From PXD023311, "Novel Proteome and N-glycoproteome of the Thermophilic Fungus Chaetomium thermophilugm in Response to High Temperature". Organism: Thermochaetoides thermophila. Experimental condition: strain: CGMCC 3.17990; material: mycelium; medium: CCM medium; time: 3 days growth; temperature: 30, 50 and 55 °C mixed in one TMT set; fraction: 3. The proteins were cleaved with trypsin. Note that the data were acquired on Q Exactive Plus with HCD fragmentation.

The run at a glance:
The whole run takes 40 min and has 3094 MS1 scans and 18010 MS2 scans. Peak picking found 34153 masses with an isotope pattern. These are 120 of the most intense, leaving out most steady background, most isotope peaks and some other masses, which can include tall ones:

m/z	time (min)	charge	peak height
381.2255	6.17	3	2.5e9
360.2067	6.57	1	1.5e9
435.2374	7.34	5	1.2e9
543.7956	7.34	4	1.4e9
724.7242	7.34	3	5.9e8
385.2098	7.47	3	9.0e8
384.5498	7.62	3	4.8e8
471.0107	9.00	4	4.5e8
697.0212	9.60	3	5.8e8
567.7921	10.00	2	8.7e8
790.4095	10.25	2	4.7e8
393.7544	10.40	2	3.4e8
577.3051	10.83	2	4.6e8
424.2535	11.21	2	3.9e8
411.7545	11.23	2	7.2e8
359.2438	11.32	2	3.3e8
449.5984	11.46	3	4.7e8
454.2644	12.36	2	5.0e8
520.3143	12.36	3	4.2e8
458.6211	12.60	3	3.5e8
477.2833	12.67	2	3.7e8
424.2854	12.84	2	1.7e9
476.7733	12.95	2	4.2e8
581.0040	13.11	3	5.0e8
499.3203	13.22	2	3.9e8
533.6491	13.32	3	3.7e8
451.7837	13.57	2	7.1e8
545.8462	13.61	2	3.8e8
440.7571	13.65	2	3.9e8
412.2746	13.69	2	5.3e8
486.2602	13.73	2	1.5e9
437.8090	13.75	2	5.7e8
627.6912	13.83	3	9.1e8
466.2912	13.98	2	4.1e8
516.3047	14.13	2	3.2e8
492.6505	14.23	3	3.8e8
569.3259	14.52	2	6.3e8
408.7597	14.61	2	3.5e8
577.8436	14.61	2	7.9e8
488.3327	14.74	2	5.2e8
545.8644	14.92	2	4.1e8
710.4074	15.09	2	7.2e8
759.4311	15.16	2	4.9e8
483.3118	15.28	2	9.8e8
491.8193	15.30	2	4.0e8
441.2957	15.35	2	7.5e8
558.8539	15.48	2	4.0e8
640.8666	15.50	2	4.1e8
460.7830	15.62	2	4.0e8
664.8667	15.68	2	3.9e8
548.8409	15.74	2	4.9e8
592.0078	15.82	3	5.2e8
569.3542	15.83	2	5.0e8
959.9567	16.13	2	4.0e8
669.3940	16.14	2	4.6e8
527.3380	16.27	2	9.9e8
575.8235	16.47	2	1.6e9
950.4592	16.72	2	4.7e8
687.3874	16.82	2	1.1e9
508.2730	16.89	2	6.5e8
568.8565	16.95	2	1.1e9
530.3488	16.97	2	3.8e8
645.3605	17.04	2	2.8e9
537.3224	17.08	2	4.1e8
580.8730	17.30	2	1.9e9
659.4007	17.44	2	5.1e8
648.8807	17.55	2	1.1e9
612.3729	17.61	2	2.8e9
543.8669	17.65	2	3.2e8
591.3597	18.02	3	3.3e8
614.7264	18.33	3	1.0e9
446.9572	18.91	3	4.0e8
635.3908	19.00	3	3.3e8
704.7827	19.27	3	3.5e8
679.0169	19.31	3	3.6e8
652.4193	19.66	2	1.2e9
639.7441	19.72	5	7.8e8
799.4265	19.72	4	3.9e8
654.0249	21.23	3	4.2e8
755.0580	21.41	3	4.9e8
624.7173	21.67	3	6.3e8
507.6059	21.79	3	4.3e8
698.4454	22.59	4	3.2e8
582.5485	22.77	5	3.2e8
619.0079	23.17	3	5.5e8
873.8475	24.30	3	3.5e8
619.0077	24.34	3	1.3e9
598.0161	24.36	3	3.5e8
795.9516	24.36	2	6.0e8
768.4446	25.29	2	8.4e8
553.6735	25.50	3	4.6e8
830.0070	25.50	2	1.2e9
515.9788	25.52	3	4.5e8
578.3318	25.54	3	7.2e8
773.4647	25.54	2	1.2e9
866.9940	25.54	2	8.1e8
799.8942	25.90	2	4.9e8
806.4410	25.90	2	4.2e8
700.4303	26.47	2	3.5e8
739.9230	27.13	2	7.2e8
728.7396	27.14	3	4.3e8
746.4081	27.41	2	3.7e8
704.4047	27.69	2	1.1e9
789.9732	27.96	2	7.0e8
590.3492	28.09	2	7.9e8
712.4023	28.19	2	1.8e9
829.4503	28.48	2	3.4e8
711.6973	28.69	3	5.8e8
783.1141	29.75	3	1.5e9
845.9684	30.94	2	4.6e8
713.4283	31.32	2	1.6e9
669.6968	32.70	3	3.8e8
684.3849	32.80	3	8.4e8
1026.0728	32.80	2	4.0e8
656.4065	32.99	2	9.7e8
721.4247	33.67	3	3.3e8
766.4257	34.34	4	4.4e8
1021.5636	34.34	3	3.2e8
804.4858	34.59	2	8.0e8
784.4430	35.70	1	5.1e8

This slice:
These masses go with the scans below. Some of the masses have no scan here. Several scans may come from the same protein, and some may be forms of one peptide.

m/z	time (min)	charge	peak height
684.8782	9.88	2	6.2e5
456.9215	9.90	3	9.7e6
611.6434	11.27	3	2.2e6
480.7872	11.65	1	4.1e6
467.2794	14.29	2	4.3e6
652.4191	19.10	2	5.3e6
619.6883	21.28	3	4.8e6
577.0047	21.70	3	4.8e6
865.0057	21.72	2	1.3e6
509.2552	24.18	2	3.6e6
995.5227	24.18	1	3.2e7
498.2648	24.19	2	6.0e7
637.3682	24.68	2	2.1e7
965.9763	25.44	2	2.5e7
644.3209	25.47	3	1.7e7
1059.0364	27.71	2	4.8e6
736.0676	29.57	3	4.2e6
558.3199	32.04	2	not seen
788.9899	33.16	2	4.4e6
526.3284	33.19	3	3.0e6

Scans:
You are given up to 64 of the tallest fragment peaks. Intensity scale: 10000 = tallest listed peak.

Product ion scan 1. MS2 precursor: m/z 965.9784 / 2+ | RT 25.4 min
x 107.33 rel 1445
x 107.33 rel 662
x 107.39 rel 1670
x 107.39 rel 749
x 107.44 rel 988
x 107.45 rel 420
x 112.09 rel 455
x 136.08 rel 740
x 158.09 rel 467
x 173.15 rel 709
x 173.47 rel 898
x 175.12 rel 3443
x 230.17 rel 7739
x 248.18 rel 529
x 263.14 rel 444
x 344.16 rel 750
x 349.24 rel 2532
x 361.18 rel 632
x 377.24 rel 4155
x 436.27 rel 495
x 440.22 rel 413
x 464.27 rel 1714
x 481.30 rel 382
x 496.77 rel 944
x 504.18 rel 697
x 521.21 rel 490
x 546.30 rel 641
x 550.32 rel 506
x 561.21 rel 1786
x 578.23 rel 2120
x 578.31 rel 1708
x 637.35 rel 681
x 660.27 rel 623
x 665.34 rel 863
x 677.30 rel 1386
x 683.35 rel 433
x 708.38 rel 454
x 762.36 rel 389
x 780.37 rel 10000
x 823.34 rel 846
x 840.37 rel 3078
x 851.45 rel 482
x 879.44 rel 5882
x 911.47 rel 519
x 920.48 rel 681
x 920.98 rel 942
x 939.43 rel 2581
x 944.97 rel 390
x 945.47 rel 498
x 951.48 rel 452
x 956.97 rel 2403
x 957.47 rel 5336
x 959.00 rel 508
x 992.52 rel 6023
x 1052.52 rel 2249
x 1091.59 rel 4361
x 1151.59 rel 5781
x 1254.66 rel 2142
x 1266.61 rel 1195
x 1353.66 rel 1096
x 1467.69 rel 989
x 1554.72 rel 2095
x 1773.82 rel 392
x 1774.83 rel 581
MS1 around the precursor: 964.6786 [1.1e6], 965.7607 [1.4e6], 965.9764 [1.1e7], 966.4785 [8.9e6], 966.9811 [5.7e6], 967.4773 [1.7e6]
Interpreted peaks: y1 +R = 175.12, y3 +GE = 361.18, y4 +C(+57.02) = 521.21, y5 +G = 578.23, y6 +V = 677.30, y7 +Y = 840.37, y8 +V = 939.43, y9 +I = 1052.52, y10 +V = 1151.59, y11 +D = 1266.61, y13 +NS = 1467.69, y14 +S = 1554.72, b1 +(+229.16)-F = 377.24, b2 +S = 464.27, b3 +N = 578.31, b4 +S = 665.34, b5 +D = 780.37, b6 +V = 879.44, b7 +I = 992.52, b8 +V = 1091.59, b9 +Y = 1254.66, y1-NH3 = 158.09, y3-NH3 = 344.16, y4-NH3 = 504.18, y5-NH3 = 561.21, y6-NH3 = 660.27, y7-NH3 = 823.34, b5-H2O = 762.36, a1 = 349.24, a2 = 436.27, a3 = 550.32, a4 = 637.35, a6 = 851.45, precursor-H2O^2 = 956.97, precursor-NH3^2 = 957.47, internal VY = 263.14, Imm-R-NH3 = 112.09, Imm-Y = 136.08, whole tag = 230.17
Rank 1: (+229.16)-FSNSDVIVYVGC(+57.02)GER
Certainty: very strong, 99%
Lower-ranked matches: nothing close

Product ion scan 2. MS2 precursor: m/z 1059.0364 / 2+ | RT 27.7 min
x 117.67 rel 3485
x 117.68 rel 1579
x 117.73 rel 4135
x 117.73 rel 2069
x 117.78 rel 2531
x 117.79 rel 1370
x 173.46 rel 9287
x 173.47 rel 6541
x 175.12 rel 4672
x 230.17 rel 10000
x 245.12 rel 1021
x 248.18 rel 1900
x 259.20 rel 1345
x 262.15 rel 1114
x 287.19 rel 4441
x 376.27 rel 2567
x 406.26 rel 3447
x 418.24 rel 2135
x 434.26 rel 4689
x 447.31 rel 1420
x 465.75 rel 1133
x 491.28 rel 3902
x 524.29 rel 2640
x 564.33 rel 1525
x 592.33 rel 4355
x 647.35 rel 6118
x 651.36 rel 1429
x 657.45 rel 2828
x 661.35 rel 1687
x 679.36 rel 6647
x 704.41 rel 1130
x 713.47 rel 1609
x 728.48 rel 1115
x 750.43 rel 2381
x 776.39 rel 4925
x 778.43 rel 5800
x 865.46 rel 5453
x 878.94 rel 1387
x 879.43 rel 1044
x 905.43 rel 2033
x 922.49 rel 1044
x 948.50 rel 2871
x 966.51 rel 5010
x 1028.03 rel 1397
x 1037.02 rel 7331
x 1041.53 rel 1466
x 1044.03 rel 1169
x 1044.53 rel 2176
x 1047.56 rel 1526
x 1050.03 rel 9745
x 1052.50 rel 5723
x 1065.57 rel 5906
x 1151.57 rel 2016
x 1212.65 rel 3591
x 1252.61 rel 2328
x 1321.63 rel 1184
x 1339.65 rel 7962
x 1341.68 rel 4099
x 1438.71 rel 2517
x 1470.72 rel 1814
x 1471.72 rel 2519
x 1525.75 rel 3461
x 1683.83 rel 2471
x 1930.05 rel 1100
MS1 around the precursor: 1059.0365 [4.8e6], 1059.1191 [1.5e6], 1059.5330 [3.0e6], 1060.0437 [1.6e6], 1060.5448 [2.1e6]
Interpreted peaks: y1 +R = 175.12, y2 +S = 262.15, y4 +GV = 418.24, y6 +TQ = 647.35, y7 +E = 776.39, y8 +E = 905.43, y9 +F = 1052.50, y10 +V = 1151.57, y11 +T = 1252.61, y12 +S = 1339.65, y13 +V = 1438.71, y14 +S = 1525.75, y16 +GT = 1683.83, b1 +(+229.16)-G = 287.19, b2 +F = 434.26, b3 +G = 491.28, b4 +T = 592.33, b5 +S = 679.36, b6 +V = 778.43, b7 +S = 865.46, b8 +T = 966.51, b9 +V = 1065.57, b10 +F = 1212.65, b11 +E = 1341.68, b12 +E = 1470.72, y2-NH3 = 245.12, y12-H2O = 1321.63, b5-H2O = 661.35, b8-H2O = 948.50, b9-H2O = 1047.56, a1 = 259.20, a2 = 406.26, a4 = 564.33, a5 = 651.36, a6 = 750.43, precursor-H2O^2 = 1050.03, whole tag = 230.17, b12 isotope = 1471.72
Rank 1: (+229.16)-GFGTSVSTVFEETQGVSR
Certainty: very strong, 99%
Lower-ranked matches: nothing close

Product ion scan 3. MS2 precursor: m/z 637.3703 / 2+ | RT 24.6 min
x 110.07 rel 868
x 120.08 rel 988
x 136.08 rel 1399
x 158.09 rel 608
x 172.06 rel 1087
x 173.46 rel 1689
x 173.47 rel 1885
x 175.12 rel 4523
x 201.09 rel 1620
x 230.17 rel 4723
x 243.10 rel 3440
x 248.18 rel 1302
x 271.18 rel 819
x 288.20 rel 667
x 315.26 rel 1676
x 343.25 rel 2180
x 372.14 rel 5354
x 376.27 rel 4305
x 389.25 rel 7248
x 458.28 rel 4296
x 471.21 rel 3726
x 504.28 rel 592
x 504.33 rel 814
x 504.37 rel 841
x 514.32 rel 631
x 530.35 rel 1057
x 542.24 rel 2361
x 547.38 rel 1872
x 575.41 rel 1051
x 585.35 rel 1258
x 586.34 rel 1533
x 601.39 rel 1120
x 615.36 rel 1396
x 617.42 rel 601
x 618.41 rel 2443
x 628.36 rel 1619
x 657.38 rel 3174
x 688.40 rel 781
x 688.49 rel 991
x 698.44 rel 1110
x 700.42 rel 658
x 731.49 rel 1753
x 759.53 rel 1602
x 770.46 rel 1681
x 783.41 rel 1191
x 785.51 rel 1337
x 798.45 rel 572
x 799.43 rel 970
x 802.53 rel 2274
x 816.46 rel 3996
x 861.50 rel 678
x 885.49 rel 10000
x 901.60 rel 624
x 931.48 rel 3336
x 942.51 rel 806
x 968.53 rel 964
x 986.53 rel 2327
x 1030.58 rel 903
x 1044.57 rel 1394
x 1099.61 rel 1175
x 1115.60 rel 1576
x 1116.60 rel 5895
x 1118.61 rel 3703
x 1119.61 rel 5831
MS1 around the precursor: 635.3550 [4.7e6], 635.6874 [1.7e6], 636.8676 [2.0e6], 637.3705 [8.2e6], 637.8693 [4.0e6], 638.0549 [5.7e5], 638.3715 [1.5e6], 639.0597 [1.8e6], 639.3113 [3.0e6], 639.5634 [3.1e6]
Interpreted peaks: y1 +R = 175.12, y2 +L = 288.20, y3 +T = 389.25, y4 +D = 504.28, y6 +AL = 688.40, y7 +Q = 816.46, y8 +D = 931.48, b1 +(+229.16)-I = 343.25, b2 +D = 458.28, b3 +Q = 586.34, b4 +A = 657.38, b5 +L = 770.46, b6 +D = 885.49, b7 +T = 986.53, b8 +L = 1099.61, y1-NH3 = 158.09, y2-NH3 = 271.18, y7-H2O = 798.45, y7-NH3 = 799.43, b7-H2O = 968.53, a1 = 315.26, precursor-H2O^2 = 628.36, whole tag = 230.17
Rank 1: (+229.16)-IDQALDTLR
Certainty: very strong, 99%
Lower-ranked matches: nothing close

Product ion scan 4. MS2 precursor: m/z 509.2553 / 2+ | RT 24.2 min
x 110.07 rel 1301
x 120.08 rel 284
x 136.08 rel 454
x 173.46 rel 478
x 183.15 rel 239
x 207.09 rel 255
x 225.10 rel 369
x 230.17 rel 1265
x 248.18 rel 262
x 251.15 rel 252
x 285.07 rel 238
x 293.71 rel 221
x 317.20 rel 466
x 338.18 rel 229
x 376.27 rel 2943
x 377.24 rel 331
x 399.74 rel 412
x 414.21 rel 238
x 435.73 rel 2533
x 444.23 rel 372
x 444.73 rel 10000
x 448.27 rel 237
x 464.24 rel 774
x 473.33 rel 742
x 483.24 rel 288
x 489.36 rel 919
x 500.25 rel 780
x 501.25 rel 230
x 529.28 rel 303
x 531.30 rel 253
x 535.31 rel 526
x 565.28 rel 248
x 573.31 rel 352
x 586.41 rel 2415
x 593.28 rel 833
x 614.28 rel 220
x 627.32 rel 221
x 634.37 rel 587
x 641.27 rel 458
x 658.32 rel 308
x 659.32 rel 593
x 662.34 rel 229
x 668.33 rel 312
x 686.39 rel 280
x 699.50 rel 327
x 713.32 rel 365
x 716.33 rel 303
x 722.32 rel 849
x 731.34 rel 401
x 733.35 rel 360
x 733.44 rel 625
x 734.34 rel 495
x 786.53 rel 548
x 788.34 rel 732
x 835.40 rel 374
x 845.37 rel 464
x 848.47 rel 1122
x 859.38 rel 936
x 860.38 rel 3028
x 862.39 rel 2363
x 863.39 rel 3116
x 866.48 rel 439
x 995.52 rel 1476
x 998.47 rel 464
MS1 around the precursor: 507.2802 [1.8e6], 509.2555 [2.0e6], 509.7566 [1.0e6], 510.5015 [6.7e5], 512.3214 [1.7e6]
Interpreted peaks: y2 +DE(+21.98) = 285.07, y6 = 641.27, b1 +(+229.16)-F = 377.24, b2 +A = 448.27, b3 +S = 535.31, b4 +V = 634.37, b5 +V = 733.44, b6 +D = 848.47, precursor-H2O^2 = 500.25, Imm-F = 120.08, whole tag = 230.17
Rank 1: (+229.16)-FASVVDE and a sodium ion in place of a proton (+21.982 Da), position not fixed by the fragments
Certainty: weak, 40%
Lower-ranked matches: nothing close

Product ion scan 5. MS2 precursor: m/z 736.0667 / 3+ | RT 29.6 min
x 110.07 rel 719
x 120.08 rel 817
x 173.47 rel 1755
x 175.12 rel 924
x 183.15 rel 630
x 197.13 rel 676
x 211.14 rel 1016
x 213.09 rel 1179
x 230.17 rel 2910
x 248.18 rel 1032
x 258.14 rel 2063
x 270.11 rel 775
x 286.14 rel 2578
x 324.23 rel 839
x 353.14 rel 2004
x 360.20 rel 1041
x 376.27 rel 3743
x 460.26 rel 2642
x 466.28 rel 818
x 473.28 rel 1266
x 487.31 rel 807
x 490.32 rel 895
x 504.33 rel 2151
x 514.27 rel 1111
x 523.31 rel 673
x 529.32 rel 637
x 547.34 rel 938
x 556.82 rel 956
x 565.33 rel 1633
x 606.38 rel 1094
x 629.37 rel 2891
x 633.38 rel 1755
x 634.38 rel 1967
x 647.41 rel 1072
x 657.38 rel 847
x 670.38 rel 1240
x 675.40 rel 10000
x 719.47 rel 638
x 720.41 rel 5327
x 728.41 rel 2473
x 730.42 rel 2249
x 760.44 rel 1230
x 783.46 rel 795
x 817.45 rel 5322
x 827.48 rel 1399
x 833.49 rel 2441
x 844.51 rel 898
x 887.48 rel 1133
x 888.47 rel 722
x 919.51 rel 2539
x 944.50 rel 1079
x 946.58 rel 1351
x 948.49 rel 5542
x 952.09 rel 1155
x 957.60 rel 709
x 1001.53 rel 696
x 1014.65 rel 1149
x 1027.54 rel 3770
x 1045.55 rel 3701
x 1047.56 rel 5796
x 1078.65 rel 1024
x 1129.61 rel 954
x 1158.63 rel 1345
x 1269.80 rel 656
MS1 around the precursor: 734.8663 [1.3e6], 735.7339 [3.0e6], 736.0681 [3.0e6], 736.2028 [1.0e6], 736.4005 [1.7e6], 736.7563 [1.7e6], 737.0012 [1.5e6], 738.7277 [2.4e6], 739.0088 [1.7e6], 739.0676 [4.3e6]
Interpreted peaks: y1 +R = 175.12, y3 +GQ = 360.20, y4 +I = 473.28, y6 +GV = 629.37, y7 +T = 730.42, y8 +S = 817.45, y9 +M = 948.49, y10 +V = 1047.56, b2 +(+229.16)-FL = 490.32, b3 +G = 547.34, b4 +Q = 675.40, b6 +PD = 887.48, b7 +G = 944.50, b8 +T = 1045.55, b9 +I = 1158.63, b8-H2O = 1027.54, a4 = 647.41, internal PD = 213.09, internal TGV = 258.14, internal PDG = 270.11, Imm-F = 120.08, whole tag = 230.17
Rank 1: (+229.16)-FLGQPDGTIVMSTGVIGQR at M+1
Certainty: very strong, 99%
Lower-ranked matches: nothing close

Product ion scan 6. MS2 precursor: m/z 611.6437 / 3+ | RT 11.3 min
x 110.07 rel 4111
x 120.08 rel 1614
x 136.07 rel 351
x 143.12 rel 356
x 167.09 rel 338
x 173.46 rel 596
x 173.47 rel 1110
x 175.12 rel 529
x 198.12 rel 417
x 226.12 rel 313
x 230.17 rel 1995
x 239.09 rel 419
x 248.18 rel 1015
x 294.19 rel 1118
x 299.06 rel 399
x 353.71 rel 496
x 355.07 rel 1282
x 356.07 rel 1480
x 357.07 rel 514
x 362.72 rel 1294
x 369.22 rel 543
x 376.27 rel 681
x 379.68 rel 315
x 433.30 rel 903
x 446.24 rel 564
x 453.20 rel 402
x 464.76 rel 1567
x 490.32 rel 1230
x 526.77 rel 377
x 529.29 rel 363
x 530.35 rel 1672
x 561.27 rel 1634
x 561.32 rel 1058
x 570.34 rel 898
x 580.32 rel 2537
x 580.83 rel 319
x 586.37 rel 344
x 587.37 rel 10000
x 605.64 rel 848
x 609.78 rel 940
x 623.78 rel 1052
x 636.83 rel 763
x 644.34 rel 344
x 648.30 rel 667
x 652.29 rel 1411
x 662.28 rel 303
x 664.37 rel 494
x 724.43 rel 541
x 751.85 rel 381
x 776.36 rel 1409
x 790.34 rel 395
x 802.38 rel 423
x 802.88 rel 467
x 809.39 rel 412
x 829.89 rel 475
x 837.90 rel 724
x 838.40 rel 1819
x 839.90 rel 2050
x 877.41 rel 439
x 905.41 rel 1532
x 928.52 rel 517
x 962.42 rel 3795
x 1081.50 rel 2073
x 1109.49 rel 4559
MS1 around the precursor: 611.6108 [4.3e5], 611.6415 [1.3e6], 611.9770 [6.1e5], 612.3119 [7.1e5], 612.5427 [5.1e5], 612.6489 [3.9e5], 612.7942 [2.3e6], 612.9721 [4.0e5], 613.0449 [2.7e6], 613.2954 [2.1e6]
Interpreted peaks: no assignments
Rank 1: not identified

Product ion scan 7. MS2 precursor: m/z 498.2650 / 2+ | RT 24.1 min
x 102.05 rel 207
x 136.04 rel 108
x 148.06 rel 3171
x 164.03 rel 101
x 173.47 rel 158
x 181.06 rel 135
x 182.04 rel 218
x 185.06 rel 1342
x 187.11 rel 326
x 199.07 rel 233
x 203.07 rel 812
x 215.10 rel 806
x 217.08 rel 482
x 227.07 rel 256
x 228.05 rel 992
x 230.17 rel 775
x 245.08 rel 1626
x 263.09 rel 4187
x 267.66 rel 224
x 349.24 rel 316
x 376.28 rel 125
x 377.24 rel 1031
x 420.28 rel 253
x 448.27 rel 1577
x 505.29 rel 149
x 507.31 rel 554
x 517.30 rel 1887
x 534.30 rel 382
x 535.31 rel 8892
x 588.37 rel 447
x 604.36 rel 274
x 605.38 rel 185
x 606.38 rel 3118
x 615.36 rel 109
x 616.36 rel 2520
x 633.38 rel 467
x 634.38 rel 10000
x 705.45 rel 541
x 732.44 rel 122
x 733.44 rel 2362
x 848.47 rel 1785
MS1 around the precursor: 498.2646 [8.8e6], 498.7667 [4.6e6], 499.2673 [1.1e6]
Interpreted peaks: y1 +E = 148.06, y2 +D = 263.09, b1 +(+229.16)-F = 377.24, b2 +A = 448.27, b3 +S = 535.31, b4 +V = 634.38, b5 +V = 733.44, b6 +D = 848.47, y2-H2O = 245.08, b3-H2O = 517.30, b4-H2O = 616.36, a1 = 349.24, a2 = 420.28, a3 = 507.31, a4 = 606.38, a5 = 705.45, internal SV = 187.11, internal VD = 215.10, Imm-E = 102.05, whole tag = 230.17
Rank 1: (+229.16)-FASVVDE
Certainty: very strong, 99%
Lower-ranked matches: nothing close

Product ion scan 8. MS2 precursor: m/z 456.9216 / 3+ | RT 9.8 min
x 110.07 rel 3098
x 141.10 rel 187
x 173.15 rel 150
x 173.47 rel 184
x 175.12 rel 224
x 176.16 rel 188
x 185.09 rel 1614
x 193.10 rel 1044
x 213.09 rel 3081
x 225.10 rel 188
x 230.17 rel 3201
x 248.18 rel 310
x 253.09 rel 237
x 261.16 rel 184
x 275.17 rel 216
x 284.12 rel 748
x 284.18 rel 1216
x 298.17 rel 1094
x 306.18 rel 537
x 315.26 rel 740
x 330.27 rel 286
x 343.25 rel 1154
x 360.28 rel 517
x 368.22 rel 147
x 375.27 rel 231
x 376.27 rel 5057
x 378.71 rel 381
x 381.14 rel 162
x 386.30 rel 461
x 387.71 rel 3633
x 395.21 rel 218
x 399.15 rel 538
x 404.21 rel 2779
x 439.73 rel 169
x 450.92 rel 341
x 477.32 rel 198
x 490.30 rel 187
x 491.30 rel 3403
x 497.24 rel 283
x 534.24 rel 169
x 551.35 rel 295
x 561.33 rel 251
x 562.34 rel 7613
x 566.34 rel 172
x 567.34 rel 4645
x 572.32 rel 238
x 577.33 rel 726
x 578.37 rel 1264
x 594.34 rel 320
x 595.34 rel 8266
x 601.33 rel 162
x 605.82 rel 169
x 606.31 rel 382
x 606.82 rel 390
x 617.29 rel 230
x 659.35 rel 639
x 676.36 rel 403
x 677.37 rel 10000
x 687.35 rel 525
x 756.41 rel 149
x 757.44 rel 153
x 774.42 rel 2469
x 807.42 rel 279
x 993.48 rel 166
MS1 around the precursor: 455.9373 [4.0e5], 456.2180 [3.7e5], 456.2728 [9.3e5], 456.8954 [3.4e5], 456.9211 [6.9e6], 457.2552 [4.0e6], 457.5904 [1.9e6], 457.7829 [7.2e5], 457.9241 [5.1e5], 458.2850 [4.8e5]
Interpreted peaks: y1 +K(+229.16) = 376.27, y2 +D = 491.30, y3 +A = 562.34, y4 +D = 677.37, y5 +P = 774.42, y5^2 = 387.71, b1 +(+229.16)-I = 343.25, b3 +DH = 595.34, b3^2 = 298.17, b5 +PD = 807.42, b5^2 = 404.21, b6^2 +A = 439.73, b7 +D = 993.48, b7^2 = 497.24, y4-H2O = 659.35, y5-H2O = 756.41, y5-H2O^2 = 378.71, b3-H2O = 577.33, b5-H2O^2 = 395.21, a1 = 315.26, a3 = 567.34, precursor-H2O^3 = 450.92, internal PD-CO = 185.09, internal PD = 213.09, internal DH-CO = 225.10, internal DH = 253.09, internal PDA = 284.12, internal PDAD = 399.15, Imm-H = 110.07, whole tag = 230.17
Rank 1: (+229.16)-IDHPDADK(+229.16)
Certainty: very strong, 99%
Lower-ranked matches: nothing close

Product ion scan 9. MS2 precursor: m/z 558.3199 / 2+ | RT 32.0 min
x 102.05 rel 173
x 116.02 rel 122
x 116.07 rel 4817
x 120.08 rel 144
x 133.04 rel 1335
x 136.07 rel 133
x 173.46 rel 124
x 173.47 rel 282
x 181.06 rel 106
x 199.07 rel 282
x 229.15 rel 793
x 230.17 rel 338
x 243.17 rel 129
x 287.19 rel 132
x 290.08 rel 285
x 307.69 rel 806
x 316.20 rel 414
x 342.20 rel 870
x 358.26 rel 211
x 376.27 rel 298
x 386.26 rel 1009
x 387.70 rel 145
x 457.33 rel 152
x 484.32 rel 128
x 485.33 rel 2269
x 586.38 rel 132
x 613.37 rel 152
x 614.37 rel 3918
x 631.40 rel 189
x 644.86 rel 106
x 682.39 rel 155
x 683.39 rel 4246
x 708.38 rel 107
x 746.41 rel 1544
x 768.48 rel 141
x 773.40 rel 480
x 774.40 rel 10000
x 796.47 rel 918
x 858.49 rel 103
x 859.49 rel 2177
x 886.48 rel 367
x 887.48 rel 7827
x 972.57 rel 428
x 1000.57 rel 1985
Interpreted peaks: y1 +P = 116.07, y2 +L = 229.15, b1 +(+229.16)-G = 287.19, b2 +V = 386.26, b3 +V = 485.33, b4 +E = 614.37, b5 +C(+57.02) = 774.40, b6 +L = 887.48, b7 +L = 1000.57, a2 = 358.26, a3 = 457.33, a4 = 586.38, a5 = 746.41, a6 = 859.49, a7 = 972.57, internal EC(+57.02) = 290.08, Imm-E = 102.05, Imm-C(cam) = 133.04, whole tag = 230.17
Rank 1: (+229.16)-GVVEC(+57.02)LLP
Certainty: very strong, 99%
Lower-ranked matches: nothing close

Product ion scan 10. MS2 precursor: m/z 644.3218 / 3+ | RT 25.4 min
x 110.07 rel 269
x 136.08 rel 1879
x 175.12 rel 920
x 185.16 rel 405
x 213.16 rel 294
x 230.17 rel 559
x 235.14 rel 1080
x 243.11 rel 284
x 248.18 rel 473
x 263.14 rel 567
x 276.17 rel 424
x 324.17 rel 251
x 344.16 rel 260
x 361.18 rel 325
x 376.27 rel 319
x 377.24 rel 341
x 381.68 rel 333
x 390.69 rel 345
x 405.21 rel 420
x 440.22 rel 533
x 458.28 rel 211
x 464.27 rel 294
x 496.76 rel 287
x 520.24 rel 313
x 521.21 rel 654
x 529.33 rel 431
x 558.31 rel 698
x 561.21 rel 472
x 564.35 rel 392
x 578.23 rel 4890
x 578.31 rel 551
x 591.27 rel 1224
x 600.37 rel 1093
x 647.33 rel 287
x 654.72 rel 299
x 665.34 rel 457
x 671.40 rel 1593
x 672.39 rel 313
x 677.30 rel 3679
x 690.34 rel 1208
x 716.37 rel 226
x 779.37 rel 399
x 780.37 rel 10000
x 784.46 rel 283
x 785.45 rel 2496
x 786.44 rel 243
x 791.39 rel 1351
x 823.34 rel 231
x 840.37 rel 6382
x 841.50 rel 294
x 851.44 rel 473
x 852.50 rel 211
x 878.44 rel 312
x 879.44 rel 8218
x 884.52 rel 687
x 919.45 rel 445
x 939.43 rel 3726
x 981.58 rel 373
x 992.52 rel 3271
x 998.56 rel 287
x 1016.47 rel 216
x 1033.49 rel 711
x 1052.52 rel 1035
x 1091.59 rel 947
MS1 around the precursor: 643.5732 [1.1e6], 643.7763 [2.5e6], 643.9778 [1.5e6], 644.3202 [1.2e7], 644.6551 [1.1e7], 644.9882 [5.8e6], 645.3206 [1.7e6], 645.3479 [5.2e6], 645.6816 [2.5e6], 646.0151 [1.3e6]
The same neutral mass as scan 1, at another charge and at about the same time. Shared peaks include that scan's y1, y3, y4, y5, y6, y7, y8 and y9.
Interpreted peaks: y1 +R = 175.12, y3 +GE = 361.18, y4 +C(+57.02) = 521.21, y5 +G = 578.23, y6 +V = 677.30, y7 +Y = 840.37, y8 +V = 939.43, y9 +I = 1052.52, b1 +(+229.16)-F = 377.24, b2 +S = 464.27, b3 +N = 578.31, b4 +S = 665.34, b5 +D = 780.37, b6 +V = 879.44, b7 +I = 992.52, b8 +V = 1091.59, y3-NH3 = 344.16, y5-NH3 = 561.21, y7-NH3 = 823.34, b4-H2O = 647.33, a6 = 851.44, internal VI-CO = 185.16, internal VI = 213.16, internal VY-CO = 235.14, internal VY = 263.14, Imm-Y = 136.08, whole tag = 230.17
Rank 1: (+229.16)-FSNSDVIVYVGC(+57.02)GER
Certainty: very strong, 99%
Lower-ranked matches: nothing close

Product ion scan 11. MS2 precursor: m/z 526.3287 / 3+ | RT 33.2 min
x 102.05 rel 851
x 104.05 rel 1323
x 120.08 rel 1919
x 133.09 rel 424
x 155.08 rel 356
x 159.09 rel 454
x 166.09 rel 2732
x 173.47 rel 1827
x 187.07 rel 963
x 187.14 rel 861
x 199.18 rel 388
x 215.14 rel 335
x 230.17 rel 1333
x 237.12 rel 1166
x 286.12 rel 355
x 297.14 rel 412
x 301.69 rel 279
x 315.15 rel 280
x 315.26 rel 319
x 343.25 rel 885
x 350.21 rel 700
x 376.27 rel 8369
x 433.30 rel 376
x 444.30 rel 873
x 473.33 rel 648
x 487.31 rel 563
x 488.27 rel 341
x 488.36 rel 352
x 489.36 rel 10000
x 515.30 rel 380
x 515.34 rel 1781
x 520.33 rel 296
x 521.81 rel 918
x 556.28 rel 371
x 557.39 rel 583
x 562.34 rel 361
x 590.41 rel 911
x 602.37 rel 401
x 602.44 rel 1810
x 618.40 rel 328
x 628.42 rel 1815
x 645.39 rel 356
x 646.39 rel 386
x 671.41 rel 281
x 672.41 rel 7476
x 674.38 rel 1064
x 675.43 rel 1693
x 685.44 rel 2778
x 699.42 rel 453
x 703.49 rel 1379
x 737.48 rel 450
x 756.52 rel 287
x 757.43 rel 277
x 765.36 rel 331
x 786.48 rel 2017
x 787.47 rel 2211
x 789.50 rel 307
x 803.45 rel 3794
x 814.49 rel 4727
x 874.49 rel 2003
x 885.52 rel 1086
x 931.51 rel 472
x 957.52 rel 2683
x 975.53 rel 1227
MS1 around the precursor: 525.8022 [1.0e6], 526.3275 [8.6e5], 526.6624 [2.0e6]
Interpreted peaks: y1 +K(+229.16) = 376.27, y2 +I = 489.36, y3 +L = 602.44, y4 +T = 703.49, b1 +(+229.16)-I = 343.25, b2 +T = 444.30, b3 +L = 557.39, b4 +D = 672.41, b5 +M = 803.45, b6 +A = 874.49, b7 +T = 975.53, y5-H2O = 756.52, b7-H2O = 957.52, a1 = 315.26, precursor-H2O^3 = 520.33, internal TL-CO = 187.14, internal TL = 215.14, Imm-M = 104.05, whole tag = 230.17
Rank 1: (+229.16)-ITLDMATLIK(+229.16)
Certainty: very strong, 99%
Lower-ranked matches: nothing close

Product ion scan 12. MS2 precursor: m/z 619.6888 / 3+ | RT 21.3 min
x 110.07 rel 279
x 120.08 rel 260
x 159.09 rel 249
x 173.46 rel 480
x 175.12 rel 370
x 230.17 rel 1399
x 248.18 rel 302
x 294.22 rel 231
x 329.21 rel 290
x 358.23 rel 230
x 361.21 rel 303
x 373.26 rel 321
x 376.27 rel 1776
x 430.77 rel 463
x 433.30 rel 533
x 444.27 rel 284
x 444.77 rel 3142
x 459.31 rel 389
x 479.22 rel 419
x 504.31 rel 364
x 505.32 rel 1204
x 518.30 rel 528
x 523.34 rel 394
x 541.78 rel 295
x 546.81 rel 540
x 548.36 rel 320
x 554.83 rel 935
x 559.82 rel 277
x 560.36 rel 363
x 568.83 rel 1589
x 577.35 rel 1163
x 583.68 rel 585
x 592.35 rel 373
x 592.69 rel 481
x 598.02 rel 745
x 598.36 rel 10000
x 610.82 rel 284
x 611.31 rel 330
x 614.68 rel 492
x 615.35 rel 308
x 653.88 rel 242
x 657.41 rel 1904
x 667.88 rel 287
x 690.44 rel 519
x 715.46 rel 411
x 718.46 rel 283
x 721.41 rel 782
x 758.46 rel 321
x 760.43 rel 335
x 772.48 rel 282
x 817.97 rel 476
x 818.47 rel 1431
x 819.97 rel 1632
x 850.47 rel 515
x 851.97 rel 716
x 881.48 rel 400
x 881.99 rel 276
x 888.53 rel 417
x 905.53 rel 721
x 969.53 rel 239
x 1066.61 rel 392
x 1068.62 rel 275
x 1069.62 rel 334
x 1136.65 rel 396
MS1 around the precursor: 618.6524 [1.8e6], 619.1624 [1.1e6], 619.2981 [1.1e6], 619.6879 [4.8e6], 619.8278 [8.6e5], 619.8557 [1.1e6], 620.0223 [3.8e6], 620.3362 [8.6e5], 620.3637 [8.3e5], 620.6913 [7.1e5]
Interpreted peaks: y1 +K(+229.16) = 376.27, y4 +PTM(+15.99) = 721.41, y4^2 = 361.21, y6 +FT = 969.53, b1^2 +(+229.16)-K(+229.16) = 294.22, b3 +WD = 888.53, b3^2 = 444.77, b4^2 +F = 518.30, b5 +T = 1136.65, b5^2 = 568.83, b7^2 +PT = 667.88, y2-CH4SO = 459.31, y3-CH4SO = 560.36, y4-CH4SO = 657.41, y4-CH4SO^2 = 329.21, y5-CH4SO = 758.46, y6-CH4SO = 905.53, b5-H2O^2 = 559.82, precursor-CH4SO^3 = 598.36, Imm-F = 120.08, Imm-W = 159.09, whole tag = 230.17
Rank 1: (+229.16)-K(+229.16)WDFTPTM(+15.99)K(+229.16)
Certainty: very strong, 99%
Lower-ranked matches: nothing close

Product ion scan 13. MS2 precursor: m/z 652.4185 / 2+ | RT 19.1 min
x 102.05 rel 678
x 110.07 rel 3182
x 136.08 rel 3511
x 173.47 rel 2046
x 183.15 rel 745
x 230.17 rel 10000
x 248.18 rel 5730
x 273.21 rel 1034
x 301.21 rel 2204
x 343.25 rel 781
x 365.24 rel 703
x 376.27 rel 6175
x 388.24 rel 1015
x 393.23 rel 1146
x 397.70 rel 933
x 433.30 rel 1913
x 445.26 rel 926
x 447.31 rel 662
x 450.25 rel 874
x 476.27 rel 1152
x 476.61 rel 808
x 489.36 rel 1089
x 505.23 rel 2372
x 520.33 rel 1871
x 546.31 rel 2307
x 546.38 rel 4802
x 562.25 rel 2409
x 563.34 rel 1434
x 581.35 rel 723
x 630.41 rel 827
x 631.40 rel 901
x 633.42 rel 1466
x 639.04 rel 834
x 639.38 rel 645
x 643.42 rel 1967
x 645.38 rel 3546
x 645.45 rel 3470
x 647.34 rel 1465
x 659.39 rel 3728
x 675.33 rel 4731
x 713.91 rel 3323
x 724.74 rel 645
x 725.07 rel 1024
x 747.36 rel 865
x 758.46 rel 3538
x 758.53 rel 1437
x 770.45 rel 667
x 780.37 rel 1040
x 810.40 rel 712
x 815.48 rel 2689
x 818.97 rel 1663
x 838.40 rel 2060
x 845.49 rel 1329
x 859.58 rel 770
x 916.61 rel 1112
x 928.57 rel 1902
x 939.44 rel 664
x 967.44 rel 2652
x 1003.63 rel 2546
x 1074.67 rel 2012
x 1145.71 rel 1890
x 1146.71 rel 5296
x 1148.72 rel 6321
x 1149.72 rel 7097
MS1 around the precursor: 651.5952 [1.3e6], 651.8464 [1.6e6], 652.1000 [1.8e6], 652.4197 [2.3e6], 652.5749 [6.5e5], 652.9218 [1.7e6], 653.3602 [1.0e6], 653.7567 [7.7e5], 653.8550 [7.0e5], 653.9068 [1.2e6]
Interpreted peaks: y1 +K(+229.16) = 376.27, y2 +I = 489.36, y3 +G = 546.38, y4 +V = 645.45, y5 +I = 758.53, y6 +T = 859.58, y7 +G = 916.61, y8 +S = 1003.63, b1 +(+229.16)-A = 301.21, b2 +S = 388.24, b3 +G = 445.26, b4 +T = 546.31, b5 +I = 659.39, b6 +V = 758.46, b7 +G = 815.48, b8 +I = 928.57, a1 = 273.21, a5 = 631.40, precursor-H2O^2 = 643.42, whole tag = 230.17
Rank 1: (+229.16)-ASGTIVGIK(+229.16)
Certainty: very strong, 99%
Lower-ranked matches: nothing close

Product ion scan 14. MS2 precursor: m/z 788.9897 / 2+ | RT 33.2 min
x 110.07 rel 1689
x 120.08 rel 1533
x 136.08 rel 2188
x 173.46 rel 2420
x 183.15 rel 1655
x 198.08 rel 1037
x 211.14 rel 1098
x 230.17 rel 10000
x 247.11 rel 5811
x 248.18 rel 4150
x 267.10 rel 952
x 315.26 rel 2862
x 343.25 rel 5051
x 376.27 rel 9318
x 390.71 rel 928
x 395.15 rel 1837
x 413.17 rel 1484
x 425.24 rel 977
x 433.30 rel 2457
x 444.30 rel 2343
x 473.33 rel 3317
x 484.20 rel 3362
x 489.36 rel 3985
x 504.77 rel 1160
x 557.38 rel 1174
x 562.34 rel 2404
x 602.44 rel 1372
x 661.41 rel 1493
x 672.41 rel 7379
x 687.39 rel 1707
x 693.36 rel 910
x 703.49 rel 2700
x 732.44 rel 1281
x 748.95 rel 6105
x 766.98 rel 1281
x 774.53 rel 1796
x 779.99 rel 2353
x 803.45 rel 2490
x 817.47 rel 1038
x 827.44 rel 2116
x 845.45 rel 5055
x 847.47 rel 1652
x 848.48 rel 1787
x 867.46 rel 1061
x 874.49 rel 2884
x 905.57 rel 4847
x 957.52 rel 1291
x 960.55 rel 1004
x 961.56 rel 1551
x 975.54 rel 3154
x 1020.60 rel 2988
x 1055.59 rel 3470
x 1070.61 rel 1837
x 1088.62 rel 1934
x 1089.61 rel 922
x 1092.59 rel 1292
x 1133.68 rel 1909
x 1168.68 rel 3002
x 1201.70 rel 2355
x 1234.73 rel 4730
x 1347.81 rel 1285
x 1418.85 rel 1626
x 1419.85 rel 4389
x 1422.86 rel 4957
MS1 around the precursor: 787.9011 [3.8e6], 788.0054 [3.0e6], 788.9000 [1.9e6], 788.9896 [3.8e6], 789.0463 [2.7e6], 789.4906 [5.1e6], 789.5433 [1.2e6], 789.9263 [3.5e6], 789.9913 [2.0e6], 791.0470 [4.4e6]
Same neutral mass as scan 11, in a different charge state and at about the same time. Shared peaks include that scan's b4, b5, b6, b7, y1, y2, y3 and y4.
Interpreted peaks: y1 +K(+229.16) = 376.27, y2 +I = 489.36, y3 +L = 602.44, y4 +T = 703.49, y5 +A = 774.53, y6 +M = 905.57, y7 +D = 1020.60, y8 +L = 1133.68, y9 +T = 1234.73, b1 +(+229.16)-I = 343.25, b2 +T = 444.30, b3 +L = 557.38, b4 +D = 672.41, b5 +M = 803.45, b6 +A = 874.49, b7 +T = 975.54, b8 +L = 1088.62, b9 +I = 1201.70, b7-H2O = 957.52, b8-H2O = 1070.61, a1 = 315.26, precursor-H2O^2 = 779.99, whole tag = 230.17
Rank 1: (+229.16)-ITLDMATLIK(+229.16)
Certainty: very strong, 99%
Lower-ranked matches: nothing close

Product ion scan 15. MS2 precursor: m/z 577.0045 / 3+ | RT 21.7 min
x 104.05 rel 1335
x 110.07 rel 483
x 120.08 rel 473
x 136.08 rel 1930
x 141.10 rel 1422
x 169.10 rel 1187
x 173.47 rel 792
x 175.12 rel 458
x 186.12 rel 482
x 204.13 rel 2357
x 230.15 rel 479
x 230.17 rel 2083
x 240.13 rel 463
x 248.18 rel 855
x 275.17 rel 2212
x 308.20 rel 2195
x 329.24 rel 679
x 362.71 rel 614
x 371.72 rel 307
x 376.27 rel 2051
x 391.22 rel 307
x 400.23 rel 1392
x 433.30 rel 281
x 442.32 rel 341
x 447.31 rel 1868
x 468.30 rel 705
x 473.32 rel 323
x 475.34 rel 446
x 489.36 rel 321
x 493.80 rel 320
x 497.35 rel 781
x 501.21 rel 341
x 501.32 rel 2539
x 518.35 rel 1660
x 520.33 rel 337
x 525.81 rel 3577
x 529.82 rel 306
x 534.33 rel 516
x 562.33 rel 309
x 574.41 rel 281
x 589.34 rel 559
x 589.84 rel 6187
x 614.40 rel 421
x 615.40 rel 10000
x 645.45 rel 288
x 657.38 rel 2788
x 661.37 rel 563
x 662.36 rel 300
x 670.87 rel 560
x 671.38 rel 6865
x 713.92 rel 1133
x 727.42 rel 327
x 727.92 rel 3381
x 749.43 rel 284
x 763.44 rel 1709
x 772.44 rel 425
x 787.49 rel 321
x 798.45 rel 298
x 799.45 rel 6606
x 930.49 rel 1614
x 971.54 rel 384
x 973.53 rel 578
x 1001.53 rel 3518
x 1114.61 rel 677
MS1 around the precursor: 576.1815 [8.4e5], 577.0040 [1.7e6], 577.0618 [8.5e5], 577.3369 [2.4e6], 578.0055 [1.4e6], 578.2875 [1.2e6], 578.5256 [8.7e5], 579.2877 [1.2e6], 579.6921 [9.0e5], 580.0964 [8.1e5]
Interpreted peaks: y1 +K(+229.16) = 376.27, y2 +A = 447.31, y3 +A = 518.35, y4 +P = 615.40, y4^2 = 308.20, b3 +(+229.16)-SAL = 501.32, b7 = 799.45, b8 +M = 930.49, b9 +A = 1001.53, b10 +I = 1114.61, a3 = 473.32, a9 = 973.53, internal PAA = 240.13, internal PSGGMA = 501.21, Imm-M = 104.05, whole tag = 230.17
Rank 1: (+229.16)-SALPSGGMAIPAAK(+229.16)
Certainty: very strong, 99%
Lower-ranked matches: nothing close

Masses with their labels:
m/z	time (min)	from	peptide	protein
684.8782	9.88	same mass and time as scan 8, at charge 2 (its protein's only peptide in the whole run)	(+229.16)-IDHPDADK(+229.16)	Putative GTP-binding protein (G0SDR3) (rests on one peptide)
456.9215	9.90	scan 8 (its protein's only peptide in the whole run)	(+229.16)-IDHPDADK(+229.16)	Putative GTP-binding protein (G0SDR3) (rests on one peptide)
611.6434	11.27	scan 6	unknown	-
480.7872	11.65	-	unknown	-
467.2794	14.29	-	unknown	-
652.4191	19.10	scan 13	(+229.16)-ASGTIVGIK(+229.16)	Arginine biosynthesis bifunctional protein ArgJ, mitochondrial (G0SGJ3)
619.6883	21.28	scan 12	(+229.16)-K(+229.16)WDFTPTM(+15.99)K(+229.16)	V-type proton ATPase catalytic subunit A (G0S792)
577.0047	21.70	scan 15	(+229.16)-SALPSGGMAIPAAK(+229.16)	Arginine biosynthesis bifunctional protein ArgJ, mitochondrial (G0SGJ3)
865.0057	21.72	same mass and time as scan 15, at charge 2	(+229.16)-SALPSGGMAIPAAK(+229.16)	Arginine biosynthesis bifunctional protein ArgJ, mitochondrial (G0SGJ3)
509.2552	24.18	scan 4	(+229.16)-FASVVDE plus a sodium ion in place of a proton (+21.982 Da), site not determined (only a guess)	V-type proton ATPase catalytic subunit A (G0S792), if the peptide is right
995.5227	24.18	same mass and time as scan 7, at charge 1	(+229.16)-FASVVDE	V-type proton ATPase catalytic subunit A (G0S792)
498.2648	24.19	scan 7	(+229.16)-FASVVDE	V-type proton ATPase catalytic subunit A (G0S792)
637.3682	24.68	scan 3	(+229.16)-IDQALDTLR	Arginine biosynthesis bifunctional protein ArgJ, mitochondrial (G0SGJ3)
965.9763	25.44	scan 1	(+229.16)-FSNSDVIVYVGC(+57.02)GER	V-type proton ATPase catalytic subunit A (G0S792)
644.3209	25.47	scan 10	(+229.16)-FSNSDVIVYVGC(+57.02)GER	V-type proton ATPase catalytic subunit A (G0S792)
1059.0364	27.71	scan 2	(+229.16)-GFGTSVSTVFEETQGVSR	protein-histidine N-methyltransferase (G0SF63)
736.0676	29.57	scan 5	(+229.16)-FLGQPDGTIVMSTGVIGQR at M+1	Arginine biosynthesis bifunctional protein ArgJ, mitochondrial (G0SGJ3)
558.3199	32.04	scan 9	(+229.16)-GVVEC(+57.02)LLP	protein-histidine N-methyltransferase (G0SF63)
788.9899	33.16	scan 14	(+229.16)-ITLDMATLIK(+229.16)	V-type proton ATPase catalytic subunit A (G0S792)
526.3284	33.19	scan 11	(+229.16)-ITLDMATLIK(+229.16)	V-type proton ATPase catalytic subunit A (G0S792)

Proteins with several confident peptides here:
- Scans 1, 7, 10, 11, 12 and 14: 4 peptides of V-type proton ATPase catalytic subunit A (CTHT_0027860, G0S792, Chaetomium thermophilum). These scans cover residues 331-339, 464-478, 705-714 and 803-809 of its 809 residues. Scan 4 may belong here too.
- Scans 2 and 9: 2 peptides of protein-histidine N-methyltransferase (CTHT_0060940, G0SF63, Chaetomium thermophilum). These scans cover residues 346-371 of its 371 residues.
- Scans 3, 5, 13 and 15: 4 peptides of Arginine biosynthesis bifunctional protein ArgJ, mitochondrial (CTHT_0066530, G0SGJ3, Chaetomium thermophilum). These scans cover residues 50-63, 79-87, 168-186 and 718-726 of its 803 residues.